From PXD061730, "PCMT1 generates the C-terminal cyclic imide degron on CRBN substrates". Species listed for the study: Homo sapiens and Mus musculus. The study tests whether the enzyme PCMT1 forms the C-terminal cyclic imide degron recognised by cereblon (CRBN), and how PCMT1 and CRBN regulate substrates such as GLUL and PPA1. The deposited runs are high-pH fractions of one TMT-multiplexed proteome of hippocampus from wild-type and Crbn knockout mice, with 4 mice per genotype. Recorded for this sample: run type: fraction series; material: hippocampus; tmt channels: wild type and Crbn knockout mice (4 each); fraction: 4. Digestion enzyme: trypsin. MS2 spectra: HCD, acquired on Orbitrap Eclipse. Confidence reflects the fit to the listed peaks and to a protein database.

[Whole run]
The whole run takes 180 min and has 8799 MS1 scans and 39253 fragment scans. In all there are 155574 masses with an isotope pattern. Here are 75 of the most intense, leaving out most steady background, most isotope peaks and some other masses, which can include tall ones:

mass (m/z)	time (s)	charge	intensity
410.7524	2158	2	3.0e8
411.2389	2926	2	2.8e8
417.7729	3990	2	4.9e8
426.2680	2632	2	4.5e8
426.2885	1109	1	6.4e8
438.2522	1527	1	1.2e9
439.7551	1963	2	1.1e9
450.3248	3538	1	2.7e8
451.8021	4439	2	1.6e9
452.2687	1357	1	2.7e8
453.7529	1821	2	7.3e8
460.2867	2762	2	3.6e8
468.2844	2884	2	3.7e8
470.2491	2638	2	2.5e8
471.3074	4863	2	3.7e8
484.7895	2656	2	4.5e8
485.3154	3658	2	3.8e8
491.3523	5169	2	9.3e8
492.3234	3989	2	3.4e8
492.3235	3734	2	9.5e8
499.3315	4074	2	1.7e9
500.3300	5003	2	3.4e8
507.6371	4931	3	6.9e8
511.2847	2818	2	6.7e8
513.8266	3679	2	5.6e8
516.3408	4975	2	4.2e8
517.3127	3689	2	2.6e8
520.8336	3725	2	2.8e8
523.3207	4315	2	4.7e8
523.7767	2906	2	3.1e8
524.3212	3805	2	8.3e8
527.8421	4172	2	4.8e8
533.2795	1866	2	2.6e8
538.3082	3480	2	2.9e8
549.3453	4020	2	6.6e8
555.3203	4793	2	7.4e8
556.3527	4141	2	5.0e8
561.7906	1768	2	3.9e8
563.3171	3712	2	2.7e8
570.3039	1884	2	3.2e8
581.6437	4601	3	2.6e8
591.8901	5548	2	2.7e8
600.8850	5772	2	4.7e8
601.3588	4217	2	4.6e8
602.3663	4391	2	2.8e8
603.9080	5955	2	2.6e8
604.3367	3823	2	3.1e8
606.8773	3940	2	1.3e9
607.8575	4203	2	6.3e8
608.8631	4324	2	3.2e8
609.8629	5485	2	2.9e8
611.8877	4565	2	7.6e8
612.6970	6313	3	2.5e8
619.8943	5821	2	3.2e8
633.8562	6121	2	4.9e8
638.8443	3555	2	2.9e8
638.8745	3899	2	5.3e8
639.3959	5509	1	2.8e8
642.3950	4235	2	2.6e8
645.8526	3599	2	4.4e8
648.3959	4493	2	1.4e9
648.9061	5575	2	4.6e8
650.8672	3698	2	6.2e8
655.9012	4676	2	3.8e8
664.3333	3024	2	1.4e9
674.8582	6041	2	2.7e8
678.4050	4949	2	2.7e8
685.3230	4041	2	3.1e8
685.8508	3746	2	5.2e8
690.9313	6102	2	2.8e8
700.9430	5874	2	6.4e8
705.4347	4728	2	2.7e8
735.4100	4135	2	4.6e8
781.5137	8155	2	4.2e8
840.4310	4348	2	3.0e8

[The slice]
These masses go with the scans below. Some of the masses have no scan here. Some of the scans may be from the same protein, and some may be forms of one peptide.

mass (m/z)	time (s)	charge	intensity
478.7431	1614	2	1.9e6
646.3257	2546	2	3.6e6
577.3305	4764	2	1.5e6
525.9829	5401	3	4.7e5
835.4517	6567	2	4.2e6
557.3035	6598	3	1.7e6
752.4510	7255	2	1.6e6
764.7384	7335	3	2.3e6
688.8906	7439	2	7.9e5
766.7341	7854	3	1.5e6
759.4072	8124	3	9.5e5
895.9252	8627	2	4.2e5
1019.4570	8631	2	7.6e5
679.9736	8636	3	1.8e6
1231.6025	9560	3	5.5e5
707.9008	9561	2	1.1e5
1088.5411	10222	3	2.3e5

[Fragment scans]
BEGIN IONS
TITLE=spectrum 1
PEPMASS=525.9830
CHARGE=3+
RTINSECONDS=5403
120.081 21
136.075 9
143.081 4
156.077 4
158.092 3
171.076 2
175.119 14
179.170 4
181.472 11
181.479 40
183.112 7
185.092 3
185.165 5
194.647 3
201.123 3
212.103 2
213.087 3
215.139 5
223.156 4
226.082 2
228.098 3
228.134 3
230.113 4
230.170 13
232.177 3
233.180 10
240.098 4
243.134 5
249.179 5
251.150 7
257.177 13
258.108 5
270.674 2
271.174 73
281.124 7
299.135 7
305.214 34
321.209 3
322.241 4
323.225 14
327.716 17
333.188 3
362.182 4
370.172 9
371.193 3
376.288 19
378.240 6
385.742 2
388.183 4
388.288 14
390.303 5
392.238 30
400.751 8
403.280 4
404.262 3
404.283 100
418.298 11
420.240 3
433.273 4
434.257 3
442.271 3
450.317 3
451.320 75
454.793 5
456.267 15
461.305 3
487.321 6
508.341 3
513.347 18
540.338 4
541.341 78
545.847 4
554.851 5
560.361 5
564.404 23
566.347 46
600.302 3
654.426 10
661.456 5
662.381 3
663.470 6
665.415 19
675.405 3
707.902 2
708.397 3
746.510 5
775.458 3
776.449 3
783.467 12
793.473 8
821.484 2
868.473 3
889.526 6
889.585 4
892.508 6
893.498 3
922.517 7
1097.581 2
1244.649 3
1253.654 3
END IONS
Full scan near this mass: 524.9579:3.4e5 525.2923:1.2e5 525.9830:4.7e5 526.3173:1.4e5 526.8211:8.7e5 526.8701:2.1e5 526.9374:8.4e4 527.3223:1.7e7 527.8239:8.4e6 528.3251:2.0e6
Sequence: (+304.21)-VHLEQVDK(+304.21)
Est. probability: 99%
What each peak is:
  404.283 b1
  541.341 b2
  451.320 y1
  271.174 b2 2+
  566.347 y2
  305.214 cleaved tag
  392.238 b4 2+
  665.415 y3
  376.288 a1
  513.347 a2
  327.716 b3 2+
  456.267 b5 2+
  783.467 b4
  654.426 b3
  793.473 y4
  251.150 internal-HL
  922.517 y5
  258.108 internal-EQ
  215.139 internal-LE-CO
  243.134 internal-LE
  240.098 internal-EQ-H2O
  230.113 internal-EQ-CO
  223.156 internal-HL-CO
  776.449 y4-NH3
  775.458 y4-H2O
  371.193 internal-LEQ
  228.134 internal-QV

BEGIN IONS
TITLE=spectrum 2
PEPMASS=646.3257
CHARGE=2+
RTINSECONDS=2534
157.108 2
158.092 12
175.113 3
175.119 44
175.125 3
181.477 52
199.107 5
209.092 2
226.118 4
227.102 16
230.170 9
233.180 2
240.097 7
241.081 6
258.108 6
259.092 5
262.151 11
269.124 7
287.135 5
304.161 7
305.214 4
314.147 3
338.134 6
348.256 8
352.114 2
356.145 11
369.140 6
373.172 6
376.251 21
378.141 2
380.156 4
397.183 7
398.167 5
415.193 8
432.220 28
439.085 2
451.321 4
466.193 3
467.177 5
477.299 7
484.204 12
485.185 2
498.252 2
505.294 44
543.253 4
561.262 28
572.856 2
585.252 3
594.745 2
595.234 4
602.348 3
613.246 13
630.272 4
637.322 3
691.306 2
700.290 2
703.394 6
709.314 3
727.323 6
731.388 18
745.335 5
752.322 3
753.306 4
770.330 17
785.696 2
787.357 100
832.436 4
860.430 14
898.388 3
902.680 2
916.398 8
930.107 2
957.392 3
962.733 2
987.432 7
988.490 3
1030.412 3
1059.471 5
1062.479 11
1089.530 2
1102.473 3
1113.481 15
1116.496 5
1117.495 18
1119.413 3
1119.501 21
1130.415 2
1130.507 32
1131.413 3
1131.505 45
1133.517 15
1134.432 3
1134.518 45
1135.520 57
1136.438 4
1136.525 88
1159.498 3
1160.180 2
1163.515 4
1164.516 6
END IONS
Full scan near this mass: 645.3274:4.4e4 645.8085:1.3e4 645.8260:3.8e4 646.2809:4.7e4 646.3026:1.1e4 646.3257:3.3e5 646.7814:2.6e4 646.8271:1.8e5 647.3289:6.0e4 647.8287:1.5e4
Sequence: (+304.21)-AEPEEQER
Est. probability: 99%
What each peak is:
  787.357 y6
  175.119 y1
  505.294 b2
  561.262 y4
  432.220 y3
  376.251 b1
  731.388 b4
  770.330 y6-NH3
  860.430 b5
  613.246 internal-PEEQE
  484.204 internal-PEEQ
  158.092 y1-NH3
  356.145 internal-EPE
  348.256 a1
  415.193 y3-NH3
  916.398 y7
  304.161 y2
  477.299 a2
  338.134 internal-EPE-H2O
  703.394 a4
  287.135 y2-NH3
  543.253 y4-H2O
  305.214 cleaved tag
  832.436 a5
  898.388 y7-H2O
  602.348 b3
  637.322 precursor-H2O 2+
  988.490 b6
  485.185 internal-EPEE
  157.108 y1-H2O

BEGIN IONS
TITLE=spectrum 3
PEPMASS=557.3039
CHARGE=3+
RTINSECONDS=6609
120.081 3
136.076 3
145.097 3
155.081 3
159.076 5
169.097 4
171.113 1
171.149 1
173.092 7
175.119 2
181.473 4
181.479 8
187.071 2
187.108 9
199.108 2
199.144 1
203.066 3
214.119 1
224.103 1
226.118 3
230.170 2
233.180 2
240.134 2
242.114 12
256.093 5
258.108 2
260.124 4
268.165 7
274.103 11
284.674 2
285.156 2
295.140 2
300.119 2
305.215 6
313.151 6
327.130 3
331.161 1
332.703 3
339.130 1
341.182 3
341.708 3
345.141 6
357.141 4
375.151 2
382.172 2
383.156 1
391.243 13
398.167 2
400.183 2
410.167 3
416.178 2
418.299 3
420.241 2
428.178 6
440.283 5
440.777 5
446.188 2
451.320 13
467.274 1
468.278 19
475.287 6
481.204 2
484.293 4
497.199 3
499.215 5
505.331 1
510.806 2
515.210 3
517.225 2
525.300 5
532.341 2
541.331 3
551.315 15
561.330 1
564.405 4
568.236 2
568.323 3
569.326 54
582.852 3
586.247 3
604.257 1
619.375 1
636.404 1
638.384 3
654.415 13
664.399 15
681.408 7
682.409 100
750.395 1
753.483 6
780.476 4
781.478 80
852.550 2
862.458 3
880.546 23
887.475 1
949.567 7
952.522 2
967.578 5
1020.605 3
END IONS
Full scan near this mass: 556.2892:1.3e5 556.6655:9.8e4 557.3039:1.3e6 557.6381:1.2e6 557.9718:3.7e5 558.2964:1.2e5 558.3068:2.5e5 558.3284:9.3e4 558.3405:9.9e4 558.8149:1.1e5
Sequence: (+304.21)-YTIVVSATASDAAP
Est. probability: 99%
What each peak is:
  682.409 b3
  781.478 b4
  569.326 b2
  880.546 b5
  468.278 b1
  551.315 b2-H2O
  664.399 b3-H2O
  654.415 a3
  242.114 internal-SAT-H2O
  274.103 internal-ASD
  187.108 y2
  949.567 b6-H2O
  173.092 internal-AT
  305.215 cleaved tag
  753.483 a4
  345.141 internal-ASDA
  967.578 b6
  440.283 a1
  256.093 internal-ASD-H2O
  159.076 internal-SA
  260.124 internal-SAT
  169.097 y2-H2O
  155.081 internal-AT-H2O
  145.097 internal-AT-CO
  541.331 a2
  203.066 internal-SD
  1020.605 b7-H2O
  136.076 immonium Y
  375.151 internal-TASD
  187.071 internal-DA
  240.134 y3-H2O
  258.108 internal-DAA
  852.550 a5
  331.161 internal-SATA
  199.144 internal-VV
  171.149 internal-VV-CO

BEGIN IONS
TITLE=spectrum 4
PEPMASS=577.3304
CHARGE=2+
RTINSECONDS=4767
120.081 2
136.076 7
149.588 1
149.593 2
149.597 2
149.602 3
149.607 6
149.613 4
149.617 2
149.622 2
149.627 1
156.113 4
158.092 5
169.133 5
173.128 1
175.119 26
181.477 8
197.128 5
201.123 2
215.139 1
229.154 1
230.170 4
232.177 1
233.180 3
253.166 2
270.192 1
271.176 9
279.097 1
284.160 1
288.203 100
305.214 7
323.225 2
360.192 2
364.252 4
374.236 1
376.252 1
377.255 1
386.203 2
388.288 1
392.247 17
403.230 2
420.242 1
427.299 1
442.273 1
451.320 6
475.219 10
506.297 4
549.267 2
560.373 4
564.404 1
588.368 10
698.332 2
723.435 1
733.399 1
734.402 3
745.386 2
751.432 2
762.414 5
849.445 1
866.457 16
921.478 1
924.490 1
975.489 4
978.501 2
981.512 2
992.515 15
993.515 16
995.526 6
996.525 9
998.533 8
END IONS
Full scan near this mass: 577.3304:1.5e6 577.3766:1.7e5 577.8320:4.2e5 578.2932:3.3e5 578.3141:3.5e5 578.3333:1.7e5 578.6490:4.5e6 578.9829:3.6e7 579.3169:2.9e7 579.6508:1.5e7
Sequence: (+304.21)-SPVYDIR
Est. probability: 95%
What each peak is:
  288.203 y2
  175.119 y1
  392.247 b1
  866.457 b5
  588.368 b3
  475.219 internal-PVYD
  271.176 y2-NH3
  136.076 immonium Y
  305.214 cleaved tag
  762.414 y6
  197.128 internal-PV
  169.133 internal-PV-CO
  158.092 y1-NH3
  560.373 a3
  364.252 a1
  360.192 internal-PVY
  751.432 b4
  549.267 y4-NH3
  386.203 y3-NH3
  745.386 y6-NH3
  403.230 y3
  270.192 y2-H2O
  279.097 internal-YD
  723.435 a4

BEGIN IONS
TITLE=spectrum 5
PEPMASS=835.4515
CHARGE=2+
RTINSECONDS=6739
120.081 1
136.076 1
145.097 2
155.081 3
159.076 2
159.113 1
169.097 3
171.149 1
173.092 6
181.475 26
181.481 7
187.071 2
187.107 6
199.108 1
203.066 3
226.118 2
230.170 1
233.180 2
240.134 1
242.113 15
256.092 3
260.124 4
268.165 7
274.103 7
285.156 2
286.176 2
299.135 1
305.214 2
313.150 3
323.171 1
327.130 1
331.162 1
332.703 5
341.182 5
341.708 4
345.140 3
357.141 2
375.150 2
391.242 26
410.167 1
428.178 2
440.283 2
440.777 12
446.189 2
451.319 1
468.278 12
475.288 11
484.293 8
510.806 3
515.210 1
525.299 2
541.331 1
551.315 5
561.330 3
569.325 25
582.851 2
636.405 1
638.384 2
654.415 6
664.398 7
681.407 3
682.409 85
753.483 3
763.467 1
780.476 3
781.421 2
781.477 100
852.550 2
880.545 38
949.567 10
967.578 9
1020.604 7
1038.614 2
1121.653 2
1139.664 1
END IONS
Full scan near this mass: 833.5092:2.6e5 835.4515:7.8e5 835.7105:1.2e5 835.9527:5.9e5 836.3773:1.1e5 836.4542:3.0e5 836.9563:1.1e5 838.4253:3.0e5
The same neutral mass as scan 3, in a different charge state, but 2 min later. Recurring here: scan 3's b1, b2, b3, b4, b5, b6 and y2.
Sequence: (+304.21)-YTIVVSATASDAAP
Est. probability: 99%
What each peak is:
  781.477 b4
  682.409 b3
  880.545 b5
  569.325 b2
  242.113 internal-SAT-H2O
  468.278 b1
  949.567 b6-H2O
  967.578 b6
  664.398 b3-H2O
  1020.604 b7-H2O
  268.165 internal-VVS-H2O
  274.103 internal-ASD
  654.415 a3
  173.092 internal-AT
  187.107 y2
  551.315 b2-H2O
  260.124 internal-SAT
  155.081 internal-AT-H2O
  753.483 a4
  169.097 y2-H2O
  203.066 internal-SD
  256.092 internal-ASD-H2O
  345.140 internal-ASDA
  159.076 internal-SA
  1038.614 b7
  145.097 internal-AT-CO
  440.283 a1
  187.071 internal-DA
  852.550 a5
  305.214 cleaved tag
  1121.653 b8-H2O
  375.150 internal-TASD
  286.176 internal-VVS
  240.134 y3-H2O
  763.467 b4-H2O
  136.076 immonium Y
  331.162 internal-SATA
  541.331 a2
  1139.664 b8

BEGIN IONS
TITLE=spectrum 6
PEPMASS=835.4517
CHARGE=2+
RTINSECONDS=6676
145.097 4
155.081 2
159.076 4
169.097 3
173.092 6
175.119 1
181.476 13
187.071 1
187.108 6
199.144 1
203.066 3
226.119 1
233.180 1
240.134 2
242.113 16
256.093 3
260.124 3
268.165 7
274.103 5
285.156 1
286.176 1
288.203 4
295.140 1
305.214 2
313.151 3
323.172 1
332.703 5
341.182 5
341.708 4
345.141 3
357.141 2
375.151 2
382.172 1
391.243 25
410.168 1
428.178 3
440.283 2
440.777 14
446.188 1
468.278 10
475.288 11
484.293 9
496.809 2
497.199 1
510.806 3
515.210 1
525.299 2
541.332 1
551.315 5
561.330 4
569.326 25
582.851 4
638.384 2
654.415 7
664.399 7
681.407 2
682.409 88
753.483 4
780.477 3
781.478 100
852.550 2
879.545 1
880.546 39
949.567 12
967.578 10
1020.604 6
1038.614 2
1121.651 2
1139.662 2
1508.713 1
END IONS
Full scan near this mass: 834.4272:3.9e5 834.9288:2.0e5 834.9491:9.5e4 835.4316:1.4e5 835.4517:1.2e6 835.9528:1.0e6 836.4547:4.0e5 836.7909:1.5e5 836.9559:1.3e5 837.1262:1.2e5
Same precursor as scan 5. The peaks in common include scan 5's b2, b3, b4, b5, b6, b7, b8 and y2.
Sequence: (+304.21)-YTIVVSATASDAAP
Est. probability: 99%
What each peak is:
  781.478 b4
  682.409 b3
  880.546 b5
  569.326 b2
  242.113 internal-SAT-H2O
  949.567 b6-H2O
  967.578 b6
  468.278 b1
  664.399 b3-H2O
  268.165 internal-VVS-H2O
  654.415 a3
  187.108 y2
  1020.604 b7-H2O
  173.092 internal-AT
  551.315 b2-H2O
  274.103 internal-ASD
  753.483 a4
  145.097 internal-AT-CO
  159.076 internal-SA
  203.066 internal-SD
  169.097 y2-H2O
  256.093 internal-ASD-H2O
  260.124 internal-SAT
  345.141 internal-ASDA
  155.081 internal-AT-H2O
  1038.614 b7
  305.214 cleaved tag
  1121.651 b8-H2O
  375.151 internal-TASD
  240.134 y3-H2O
  852.550 a5
  440.283 a1
  1139.662 b8
  187.071 internal-DA
  199.144 internal-VV
  286.176 internal-VVS
  541.332 a2

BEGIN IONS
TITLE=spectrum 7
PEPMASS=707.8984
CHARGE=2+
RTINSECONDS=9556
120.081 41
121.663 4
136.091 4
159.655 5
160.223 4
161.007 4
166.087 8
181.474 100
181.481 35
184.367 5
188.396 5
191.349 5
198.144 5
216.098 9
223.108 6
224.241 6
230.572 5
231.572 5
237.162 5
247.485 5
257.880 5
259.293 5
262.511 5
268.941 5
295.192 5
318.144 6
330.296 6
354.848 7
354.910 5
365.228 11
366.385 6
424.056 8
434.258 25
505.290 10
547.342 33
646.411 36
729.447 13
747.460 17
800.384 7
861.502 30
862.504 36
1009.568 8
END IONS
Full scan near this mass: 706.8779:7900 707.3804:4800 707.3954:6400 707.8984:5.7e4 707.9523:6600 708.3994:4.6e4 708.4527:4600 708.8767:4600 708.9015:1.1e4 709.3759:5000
Sequence: (+304.21)-EIVTNFLAGF
Est. probability: 99%
What each peak is:
  120.081 immonium F
  646.411 b3
  547.342 b2
  861.502 b5
  434.258 b1
  747.460 b4
  729.447 b4-H2O
  166.087 y1
  223.108 y2

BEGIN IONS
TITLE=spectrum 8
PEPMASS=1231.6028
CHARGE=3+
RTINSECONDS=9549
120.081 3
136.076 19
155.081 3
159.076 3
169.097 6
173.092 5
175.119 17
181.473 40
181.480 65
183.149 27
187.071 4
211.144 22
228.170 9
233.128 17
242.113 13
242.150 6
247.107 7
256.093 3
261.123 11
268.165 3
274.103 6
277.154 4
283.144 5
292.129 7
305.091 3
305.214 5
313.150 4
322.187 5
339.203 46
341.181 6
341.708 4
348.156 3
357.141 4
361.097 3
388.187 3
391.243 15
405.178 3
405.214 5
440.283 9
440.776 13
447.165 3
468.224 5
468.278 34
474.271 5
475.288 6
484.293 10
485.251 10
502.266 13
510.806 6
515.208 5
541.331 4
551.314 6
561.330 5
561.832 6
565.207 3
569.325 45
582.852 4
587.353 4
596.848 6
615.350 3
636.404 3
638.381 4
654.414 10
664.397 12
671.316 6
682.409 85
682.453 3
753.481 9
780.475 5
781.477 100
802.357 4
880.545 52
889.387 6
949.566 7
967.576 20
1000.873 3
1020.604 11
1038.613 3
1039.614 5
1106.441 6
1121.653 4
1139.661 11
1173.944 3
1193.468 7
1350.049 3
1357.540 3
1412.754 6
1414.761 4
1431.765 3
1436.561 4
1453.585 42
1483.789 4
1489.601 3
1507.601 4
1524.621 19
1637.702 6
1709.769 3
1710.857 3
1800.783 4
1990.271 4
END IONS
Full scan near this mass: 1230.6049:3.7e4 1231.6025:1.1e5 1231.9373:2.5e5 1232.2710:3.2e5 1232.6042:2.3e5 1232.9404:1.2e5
Relative to scan 3, the neutral mass is about 2022.90 Da heavier. The peaks in common include scan 3's b1, b2, b3, b4, b5 and b6.
Sequence: (+304.21)-YTIVVSATASDAAPLQYLAPYSGC(+57.02)SMGEYFR
Est. probability: 99%
What each peak is:
  781.477 b4
  682.409 b3
  880.545 b5
  339.203 internal-PLQ
  569.325 b2
  1453.585 y12
  468.278 b1
  183.149 internal-PL-CO
  211.144 internal-PL
  967.576 b6
  1524.621 y13
  136.076 immonium Y
  175.119 y1
  233.128 internal-PY-CO
  502.266 internal-PLQY
  664.397 b3-H2O
  1139.661 b8
  261.123 internal-PY
  1020.604 b7-H2O
  654.414 a3
  485.251 y3
  440.283 a1
  753.481 a4
  949.566 b6-H2O
  1193.468 y10
  292.129 internal-QY
  1106.441 y9
  551.314 b2-H2O
  242.150 internal-LQ
  671.316 y5
  274.103 internal-ASD
  169.097 internal-AP
  1412.754 b11
  1637.702 y14
  889.387 y7
  468.224 y3-NH3
  405.214 internal-LQY
  305.214 cleaved tag
  322.187 y2
  173.092 internal-AT
  277.154 internal-YL
  802.357 y6
  1483.789 b12
  1436.561 y12-NH3
  1121.653 b8-H2O
  1800.783 y15
  1507.601 y13-NH3
  187.071 internal-DA
  541.331 a2
  120.081 immonium F
  305.091 internal-SGC(+57.02)
  1038.613 b7
  159.076 internal-SA
  155.081 internal-AT-H2O
  348.156 internal-PYS
  405.178 internal-PYSG
  256.093 internal-ASD-H2O
  565.207 internal-PYSGC(+57.02)
  615.350 internal-PLQYL

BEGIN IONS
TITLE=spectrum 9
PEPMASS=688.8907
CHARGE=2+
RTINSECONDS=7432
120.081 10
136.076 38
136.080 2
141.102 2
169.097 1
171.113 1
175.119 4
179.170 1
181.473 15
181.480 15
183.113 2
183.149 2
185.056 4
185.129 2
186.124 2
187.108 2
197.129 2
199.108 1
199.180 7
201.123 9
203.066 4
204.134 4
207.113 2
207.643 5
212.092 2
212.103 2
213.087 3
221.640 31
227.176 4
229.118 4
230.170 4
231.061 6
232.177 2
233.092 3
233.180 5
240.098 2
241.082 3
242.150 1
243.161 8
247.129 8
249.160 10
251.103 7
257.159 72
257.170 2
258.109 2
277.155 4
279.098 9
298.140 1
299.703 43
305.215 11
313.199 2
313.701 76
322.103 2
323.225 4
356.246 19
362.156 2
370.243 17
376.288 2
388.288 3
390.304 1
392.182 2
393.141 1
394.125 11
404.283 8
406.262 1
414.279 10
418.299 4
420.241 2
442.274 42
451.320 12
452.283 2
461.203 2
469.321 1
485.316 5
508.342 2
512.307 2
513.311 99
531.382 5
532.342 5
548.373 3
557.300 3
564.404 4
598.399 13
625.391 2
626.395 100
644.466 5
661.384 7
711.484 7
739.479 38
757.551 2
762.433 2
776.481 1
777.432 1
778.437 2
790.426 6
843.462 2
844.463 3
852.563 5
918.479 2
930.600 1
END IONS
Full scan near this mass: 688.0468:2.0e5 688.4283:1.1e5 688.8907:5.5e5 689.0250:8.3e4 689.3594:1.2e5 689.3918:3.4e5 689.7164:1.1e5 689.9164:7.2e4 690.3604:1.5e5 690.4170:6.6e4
Sequence: (+304.21)-HALIIYDDL
Est. probability: 99%
What each peak is:
  626.395 b3
  513.311 b2
  442.274 b1
  739.479 b4
  136.076 immonium Y
  370.243 b4 2+
  598.399 a3
  394.125 internal-YDD
  305.215 cleaved tag
  414.279 a1
  249.160 internal-IY-CO
  279.098 internal-YD
  247.129 y2
  711.484 a4
  199.180 internal-LI-CO
  251.103 internal-YD-CO
  231.061 internal-DD
  485.316 a2
  852.563 b5
  229.118 y2-H2O
  203.066 internal-DD-CO
  227.176 internal-LI
  277.155 internal-IY
  185.129 internal-AL
  392.182 internal-IYD
  362.156 y3

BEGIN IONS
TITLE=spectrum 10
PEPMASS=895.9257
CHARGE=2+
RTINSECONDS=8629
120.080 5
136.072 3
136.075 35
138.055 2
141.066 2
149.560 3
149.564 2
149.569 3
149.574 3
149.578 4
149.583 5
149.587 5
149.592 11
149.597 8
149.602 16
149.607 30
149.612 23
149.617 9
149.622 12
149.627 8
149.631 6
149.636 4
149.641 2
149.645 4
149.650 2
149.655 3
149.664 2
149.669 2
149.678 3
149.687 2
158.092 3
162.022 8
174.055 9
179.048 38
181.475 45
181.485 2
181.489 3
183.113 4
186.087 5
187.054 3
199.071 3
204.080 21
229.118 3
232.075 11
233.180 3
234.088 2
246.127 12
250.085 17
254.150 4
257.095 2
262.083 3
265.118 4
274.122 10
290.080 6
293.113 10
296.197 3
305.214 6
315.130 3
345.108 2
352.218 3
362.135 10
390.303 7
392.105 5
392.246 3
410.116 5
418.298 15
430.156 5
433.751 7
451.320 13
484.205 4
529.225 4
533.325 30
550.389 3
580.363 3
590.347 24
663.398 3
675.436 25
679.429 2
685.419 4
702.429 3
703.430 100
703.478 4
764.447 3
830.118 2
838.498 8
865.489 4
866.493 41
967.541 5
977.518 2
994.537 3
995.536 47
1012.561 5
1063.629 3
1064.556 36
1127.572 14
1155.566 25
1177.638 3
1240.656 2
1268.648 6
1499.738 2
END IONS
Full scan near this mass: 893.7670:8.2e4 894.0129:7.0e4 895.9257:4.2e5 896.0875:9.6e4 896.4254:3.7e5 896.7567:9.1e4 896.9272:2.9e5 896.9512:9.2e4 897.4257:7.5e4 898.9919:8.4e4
Sequence: (+304.21)-LDGLYEC(+57.02)ILC(+57.02)AC(+57.02)
Est. probability: 99%
What each peak is:
  703.430 b4
  995.536 b6
  866.493 b5
  179.048 y1
  136.075 immonium Y
  533.325 b2
  1155.566 b7
  675.436 a4
  590.347 b3
  250.085 y2
  418.298 b1
  1127.572 a7
  246.127 internal-C(+57.02)I-CO
  232.075 y2-H2O
  274.122 internal-C(+57.02)I
  293.113 internal-YE
  838.498 a5
  390.303 a1
  290.080 internal-EC(+57.02)
  1268.648 b8
  305.214 cleaved tag
  967.541 a6
  410.116 y3
  392.105 y3-H2O
  685.419 b4-H2O
  265.118 internal-YE-CO
  262.083 internal-EC(+57.02)-CO
  977.518 b6-H2O
  1240.656 a8

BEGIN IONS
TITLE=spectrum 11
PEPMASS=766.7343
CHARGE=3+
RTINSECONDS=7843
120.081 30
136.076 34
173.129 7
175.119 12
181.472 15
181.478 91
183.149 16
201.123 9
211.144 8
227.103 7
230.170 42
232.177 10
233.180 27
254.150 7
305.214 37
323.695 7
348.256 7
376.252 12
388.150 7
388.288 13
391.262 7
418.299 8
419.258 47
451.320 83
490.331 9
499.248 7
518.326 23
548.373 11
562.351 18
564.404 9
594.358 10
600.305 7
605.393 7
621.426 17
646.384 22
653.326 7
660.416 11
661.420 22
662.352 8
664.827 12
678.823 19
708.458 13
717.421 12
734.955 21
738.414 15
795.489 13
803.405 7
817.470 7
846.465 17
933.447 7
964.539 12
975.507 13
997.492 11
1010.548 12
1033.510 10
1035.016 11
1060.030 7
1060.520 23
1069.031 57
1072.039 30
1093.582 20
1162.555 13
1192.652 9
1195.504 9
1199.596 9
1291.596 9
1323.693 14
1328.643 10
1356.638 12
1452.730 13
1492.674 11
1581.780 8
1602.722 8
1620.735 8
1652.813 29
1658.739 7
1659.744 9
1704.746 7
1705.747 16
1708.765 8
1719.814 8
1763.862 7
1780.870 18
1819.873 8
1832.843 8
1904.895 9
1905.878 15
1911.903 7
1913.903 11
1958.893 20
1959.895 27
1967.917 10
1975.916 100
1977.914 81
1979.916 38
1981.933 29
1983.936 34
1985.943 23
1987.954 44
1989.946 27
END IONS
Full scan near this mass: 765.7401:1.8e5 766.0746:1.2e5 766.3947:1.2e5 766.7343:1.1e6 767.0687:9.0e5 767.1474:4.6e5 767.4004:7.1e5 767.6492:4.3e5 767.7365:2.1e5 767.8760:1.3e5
Sequence: (+304.21)-NVQAEEMVEFSSGLK(+304.21) + a sodium ion in place of a proton (+21.982 Da) (site open)
Est. probability: 90%
What each peak is:
  451.320 y1
  419.258 b1
  305.214 cleaved tag
  120.081 immonium F
  1652.813 y12
  518.326 b2
  646.384 b3
  1093.582 y7
  1780.870 y13
  621.426 y3
  846.465 b5
  1323.693 y9
  1452.730 y10
  975.507 b6
  708.458 y4
  795.489 y5
  717.421 b4
  1356.638 b9
  1328.643 a9
  1192.652 y8
  490.331 a2
  564.404 y2
  1581.780 y11
  662.352 y9 2+
  391.262 a1

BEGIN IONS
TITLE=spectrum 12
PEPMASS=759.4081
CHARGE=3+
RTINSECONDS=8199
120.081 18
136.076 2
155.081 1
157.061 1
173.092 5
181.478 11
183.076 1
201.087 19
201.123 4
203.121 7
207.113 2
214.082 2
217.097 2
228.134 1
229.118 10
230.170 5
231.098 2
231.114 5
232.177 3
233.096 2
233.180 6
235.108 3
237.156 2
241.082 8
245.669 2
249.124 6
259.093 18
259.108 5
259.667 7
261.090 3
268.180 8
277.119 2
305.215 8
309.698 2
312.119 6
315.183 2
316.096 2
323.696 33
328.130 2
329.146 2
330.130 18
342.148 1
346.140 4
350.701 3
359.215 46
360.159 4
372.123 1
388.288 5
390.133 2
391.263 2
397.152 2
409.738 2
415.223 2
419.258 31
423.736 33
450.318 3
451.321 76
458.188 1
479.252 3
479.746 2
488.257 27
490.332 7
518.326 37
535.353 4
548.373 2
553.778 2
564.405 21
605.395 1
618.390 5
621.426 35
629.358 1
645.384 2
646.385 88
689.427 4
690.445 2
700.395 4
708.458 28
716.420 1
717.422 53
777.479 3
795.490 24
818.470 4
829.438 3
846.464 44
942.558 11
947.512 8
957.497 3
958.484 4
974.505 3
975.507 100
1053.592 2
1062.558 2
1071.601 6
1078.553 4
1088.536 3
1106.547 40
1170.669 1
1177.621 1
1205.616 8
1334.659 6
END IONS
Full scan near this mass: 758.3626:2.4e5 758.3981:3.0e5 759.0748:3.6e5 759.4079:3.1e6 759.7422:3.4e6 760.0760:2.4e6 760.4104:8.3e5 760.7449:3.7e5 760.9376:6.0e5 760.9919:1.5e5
Relative to scan 11, the neutral mass is about 21.98 Da lighter. The peaks in common include scan 11's b4, b5, b6, y1, y2, y3, y4 and y5. Shifted by that mass: that scan's b9 to 1334.659, y7 to 1071.601, y8 to 1170.669.
Sequence: (+304.21)-NVQAEEMVEFSSGLK(+304.21)
Est. probability: 99%
What each peak is:
  975.507 b6
  646.385 b3
  451.321 y1
  717.422 b4
  846.464 b5
  1106.547 b7
  518.326 b2
  621.426 y3
  419.258 b1
  708.458 y4
  795.490 y5
  564.405 y2
  201.087 internal-AE
  259.093 internal-EE
  120.081 immonium F
  330.130 internal-AEE
  942.558 y6
  229.118 internal-VE
  1205.616 b8
  305.215 cleaved tag
  947.512 a6
  241.082 internal-EE-H2O
  490.332 a2
  203.121 internal-MV-CO
  312.119 internal-AEE-H2O
  249.124 internal-EF-CO
  1071.601 y7
  1334.659 b9
  231.114 internal-MV
  618.390 a3
  173.092 internal-AE-CO
  259.108 internal-EF-H2O
  360.159 internal-EMV
  1078.553 a7
  201.123 internal-VE-CO
  958.484 b6-NH3
  700.395 b4-NH3
  689.427 a4
  818.470 a5
  261.090 internal-EM
  777.479 y5-H2O
  1088.536 b7-H2O
  829.438 b5-NH3
  235.108 internal-FS
  957.497 b6-H2O
  277.119 internal-EF
  207.113 internal-FS-CO
  390.133 internal-EEM
  233.096 internal-EM-CO
  231.098 internal-EE-CO
  1053.592 y7-H2O
  217.097 internal-FS-H2O
  391.263 a1
  690.445 y4-H2O
  329.146 internal-QAE
  458.188 internal-QAEE
  1170.669 y8
  228.134 internal-VQ
  629.358 b3-NH3
  183.076 internal-AE-H2O
  342.148 internal-EMV-H2O
  1177.621 a8
  372.123 internal-EEM-H2O

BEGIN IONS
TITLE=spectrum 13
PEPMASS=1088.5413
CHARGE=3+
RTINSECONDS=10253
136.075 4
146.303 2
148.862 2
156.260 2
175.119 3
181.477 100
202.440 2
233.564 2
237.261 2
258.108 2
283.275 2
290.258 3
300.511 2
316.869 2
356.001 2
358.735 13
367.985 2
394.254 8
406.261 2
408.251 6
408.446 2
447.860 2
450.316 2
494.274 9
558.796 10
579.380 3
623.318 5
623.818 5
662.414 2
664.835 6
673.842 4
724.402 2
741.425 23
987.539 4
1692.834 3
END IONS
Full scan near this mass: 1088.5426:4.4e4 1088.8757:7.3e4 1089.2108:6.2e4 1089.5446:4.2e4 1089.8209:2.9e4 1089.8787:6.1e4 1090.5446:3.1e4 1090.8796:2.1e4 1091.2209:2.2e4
Sequence: no peptide assigned

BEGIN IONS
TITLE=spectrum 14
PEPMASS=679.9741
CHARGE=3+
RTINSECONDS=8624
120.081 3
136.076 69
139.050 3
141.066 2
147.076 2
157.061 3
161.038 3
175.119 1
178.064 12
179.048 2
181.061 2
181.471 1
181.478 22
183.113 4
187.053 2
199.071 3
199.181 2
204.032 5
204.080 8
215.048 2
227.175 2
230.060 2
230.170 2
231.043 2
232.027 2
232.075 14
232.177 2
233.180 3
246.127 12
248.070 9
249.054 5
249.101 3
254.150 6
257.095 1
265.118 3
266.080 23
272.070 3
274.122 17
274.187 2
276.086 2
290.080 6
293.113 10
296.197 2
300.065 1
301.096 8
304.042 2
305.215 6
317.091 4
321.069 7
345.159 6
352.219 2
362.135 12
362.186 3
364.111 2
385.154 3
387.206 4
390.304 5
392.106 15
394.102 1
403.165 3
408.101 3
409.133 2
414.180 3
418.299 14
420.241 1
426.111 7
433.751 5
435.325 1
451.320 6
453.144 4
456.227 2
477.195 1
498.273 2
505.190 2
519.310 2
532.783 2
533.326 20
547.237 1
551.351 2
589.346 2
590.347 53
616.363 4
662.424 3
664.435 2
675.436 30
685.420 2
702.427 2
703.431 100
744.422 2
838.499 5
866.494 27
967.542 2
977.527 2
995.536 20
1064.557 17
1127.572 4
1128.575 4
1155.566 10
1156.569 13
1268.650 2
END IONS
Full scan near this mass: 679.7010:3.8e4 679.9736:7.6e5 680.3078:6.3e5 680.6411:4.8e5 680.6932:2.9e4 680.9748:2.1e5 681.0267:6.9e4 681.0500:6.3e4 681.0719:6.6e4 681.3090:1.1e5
Relative to scan 10, this peptide measures about 247.06 Da heavier. Shared peaks include scan 10's b1, b2, b3, b4, b5, b6, b7 and b8. Shifted by that mass: that scan's y1 to 426.111 (y3 here).
Sequence: (+304.21)-LDGLYEC(+57.02)ILC(+57.02)AC(+57.02)C(+57.02)S
Est. probability: 99%
What each peak is:
  703.431 b4
  136.076 immonium Y
  590.347 b3
  675.436 a4
  866.494 b5
  266.080 y2
  533.326 b2
  995.536 b6
  274.122 internal-C(+57.02)I
  392.106 internal-C(+57.02)AC(+57.02)
  232.075 internal-C(+57.02)A
  418.299 b1
  1156.569 b7 M+1
  246.127 internal-C(+57.02)I-CO
  1155.566 b7
  293.113 internal-YE
  248.070 y2-H2O
  204.080 internal-C(+57.02)A-CO
  321.069 internal-C(+57.02)C(+57.02)
  426.111 y3
  290.080 internal-EC(+57.02)
  305.215 cleaved tag
  345.159 internal-LC(+57.02)A
  838.499 a5
  390.304 a1
  387.206 internal-C(+57.02)IL
  1128.575 a7 M+1
  1127.572 a7
  453.144 internal-YEC(+57.02)
  272.070 internal-EC(+57.02)-H2O
  403.165 internal-EC(+57.02)I
  385.154 internal-EC(+57.02)I-H2O
  265.118 internal-YE-CO
  408.101 y3-H2O
  685.420 b4-H2O
  505.190 internal-LC(+57.02)AC(+57.02)
  967.542 a6
  977.527 b6-H2O
  1268.650 b8
  227.175 internal-IL
  199.181 internal-IL-CO
  547.237 internal-C(+57.02)ILC(+57.02)

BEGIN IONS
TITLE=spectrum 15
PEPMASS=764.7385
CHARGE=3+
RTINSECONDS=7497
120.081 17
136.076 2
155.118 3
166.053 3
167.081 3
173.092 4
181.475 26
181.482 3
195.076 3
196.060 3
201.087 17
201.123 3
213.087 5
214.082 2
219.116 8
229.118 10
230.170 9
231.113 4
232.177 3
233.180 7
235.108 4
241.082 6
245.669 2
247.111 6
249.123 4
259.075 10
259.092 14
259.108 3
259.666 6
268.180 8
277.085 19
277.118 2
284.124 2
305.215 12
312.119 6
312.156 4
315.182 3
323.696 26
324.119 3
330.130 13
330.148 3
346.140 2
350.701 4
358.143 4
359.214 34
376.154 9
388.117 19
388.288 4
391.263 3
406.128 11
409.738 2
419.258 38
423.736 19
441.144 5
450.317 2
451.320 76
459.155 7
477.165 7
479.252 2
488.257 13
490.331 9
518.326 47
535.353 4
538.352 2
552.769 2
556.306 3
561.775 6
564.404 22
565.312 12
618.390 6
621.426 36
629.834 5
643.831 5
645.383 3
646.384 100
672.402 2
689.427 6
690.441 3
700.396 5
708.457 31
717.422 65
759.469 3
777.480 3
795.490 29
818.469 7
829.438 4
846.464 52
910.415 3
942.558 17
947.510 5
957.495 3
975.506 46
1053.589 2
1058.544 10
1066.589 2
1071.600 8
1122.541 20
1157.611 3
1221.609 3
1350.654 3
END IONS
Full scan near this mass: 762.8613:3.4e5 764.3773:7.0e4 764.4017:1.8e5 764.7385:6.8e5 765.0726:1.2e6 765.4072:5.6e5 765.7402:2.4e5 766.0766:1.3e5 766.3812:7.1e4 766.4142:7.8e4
Compared with scan 12, the neutral mass is about 15.99 Da heavier. Shared peaks include that scan's b6, y1, y2, y3, y4, y5, y6 and y7. Moved by the same mass: that scan's b7 to 1122.541, b8 to 1221.609, b9 to 1350.654.
Sequence: (+304.21)-NVQAEEM(+15.99)VEFSSGLK(+304.21)
Est. probability: 99%
What each peak is:
  646.384 b3
  451.320 y1
  717.422 b4
  846.464 b5
  518.326 b2
  975.506 b6
  419.258 b1
  621.426 y3
  708.457 y4
  795.490 y5
  564.404 y2
  1122.541 b7
  277.085 internal-EM(+15.99)
  388.117 internal-EEM(+15.99)-H2O
  201.087 internal-AE
  942.558 y6
  120.081 immonium F
  259.092 internal-EE
  330.130 internal-AEE
  305.215 cleaved tag
  406.128 internal-EEM(+15.99)
  259.075 internal-EM(+15.99)-H2O
  229.118 internal-VE
  1058.544 b7-CH4SO
  490.331 a2
  376.154 internal-EM(+15.99)V
  1071.600 y7
  219.116 internal-M(+15.99)V-CO
  818.469 a5
  477.165 internal-AEEM(+15.99)
  618.390 a3
  312.119 internal-AEE-H2O
  241.082 internal-EE-H2O
  247.111 internal-M(+15.99)V
  689.427 a4
  700.396 b4-NH3
  947.510 a6
  829.438 b5-NH3
  249.123 internal-EF-CO
  235.108 internal-FS
  358.143 internal-EM(+15.99)V-H2O
  173.092 internal-AE-CO
  201.123 internal-VE-CO
  1221.609 b8
  1157.611 b8-CH4SO
  391.263 a1
  957.495 b6-H2O
  259.108 internal-EF-H2O
  690.441 y4-H2O
  1350.654 b9
  777.480 y5-H2O
  1053.589 y7-H2O
  277.118 internal-EF

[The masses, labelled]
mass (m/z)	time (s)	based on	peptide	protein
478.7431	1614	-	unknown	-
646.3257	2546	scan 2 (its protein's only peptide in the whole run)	(+304.21)-AEPEEQER	Ubxn2b (rests on one peptide)
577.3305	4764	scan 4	(+304.21)-SPVYDIR	Unk
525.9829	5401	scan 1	(+304.21)-VHLEQVDK(+304.21)	Unk
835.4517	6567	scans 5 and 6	(+304.21)-YTIVVSATASDAAP	Atp5f1a
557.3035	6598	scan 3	(+304.21)-YTIVVSATASDAAP	Atp5f1a
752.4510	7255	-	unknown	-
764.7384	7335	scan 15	(+304.21)-NVQAEEM(+15.99)VEFSSGLK(+304.21)	Atp5f1a
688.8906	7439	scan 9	(+304.21)-HALIIYDDL	Atp5f1a
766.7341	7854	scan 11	(+304.21)-NVQAEEMVEFSSGLK(+304.21) + a sodium ion in place of a proton (+21.982 Da) (site open)	Atp5f1a
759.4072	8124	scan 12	(+304.21)-NVQAEEMVEFSSGLK(+304.21)	Atp5f1a
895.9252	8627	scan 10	(+304.21)-LDGLYEC(+57.02)ILC(+57.02)AC(+57.02)	Sdhb
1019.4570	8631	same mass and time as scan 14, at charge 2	(+304.21)-LDGLYEC(+57.02)ILC(+57.02)AC(+57.02)C(+57.02)S	Sdhb
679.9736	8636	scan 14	(+304.21)-LDGLYEC(+57.02)ILC(+57.02)AC(+57.02)C(+57.02)S	Sdhb
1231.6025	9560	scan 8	(+304.21)-YTIVVSATASDAAPLQYLAPYSGC(+57.02)SMGEYFR	Atp5f1a
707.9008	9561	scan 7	(+304.21)-EIVTNFLAGF	Atp5f1a
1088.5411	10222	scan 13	unknown	-

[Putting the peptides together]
- Scans 1 and 4: 2 peptides of RING finger protein unkempt homolog (Unk, Q8BL48). These scans cover residues 158-164 and 752-759 of its 810 residues.
- Scans 3, 5, 6, 7, 8, 9, 11, 12 and 15: 5 peptides of ATP synthase F(1) complex subunit alpha, mitochondrial (Atp5f1a, Q03265). These scans cover residues 89-103, 271-301, 306-314 and 542-551 of its 553 residues.
- Scans 10 and 14: 2 peptides of Succinate dehydrogenase [ubiquinone] iron-sulfur subunit, mitochondrial (Sdhb, Q9CQA3). These scans cover residues 182-195 of its 282 residues.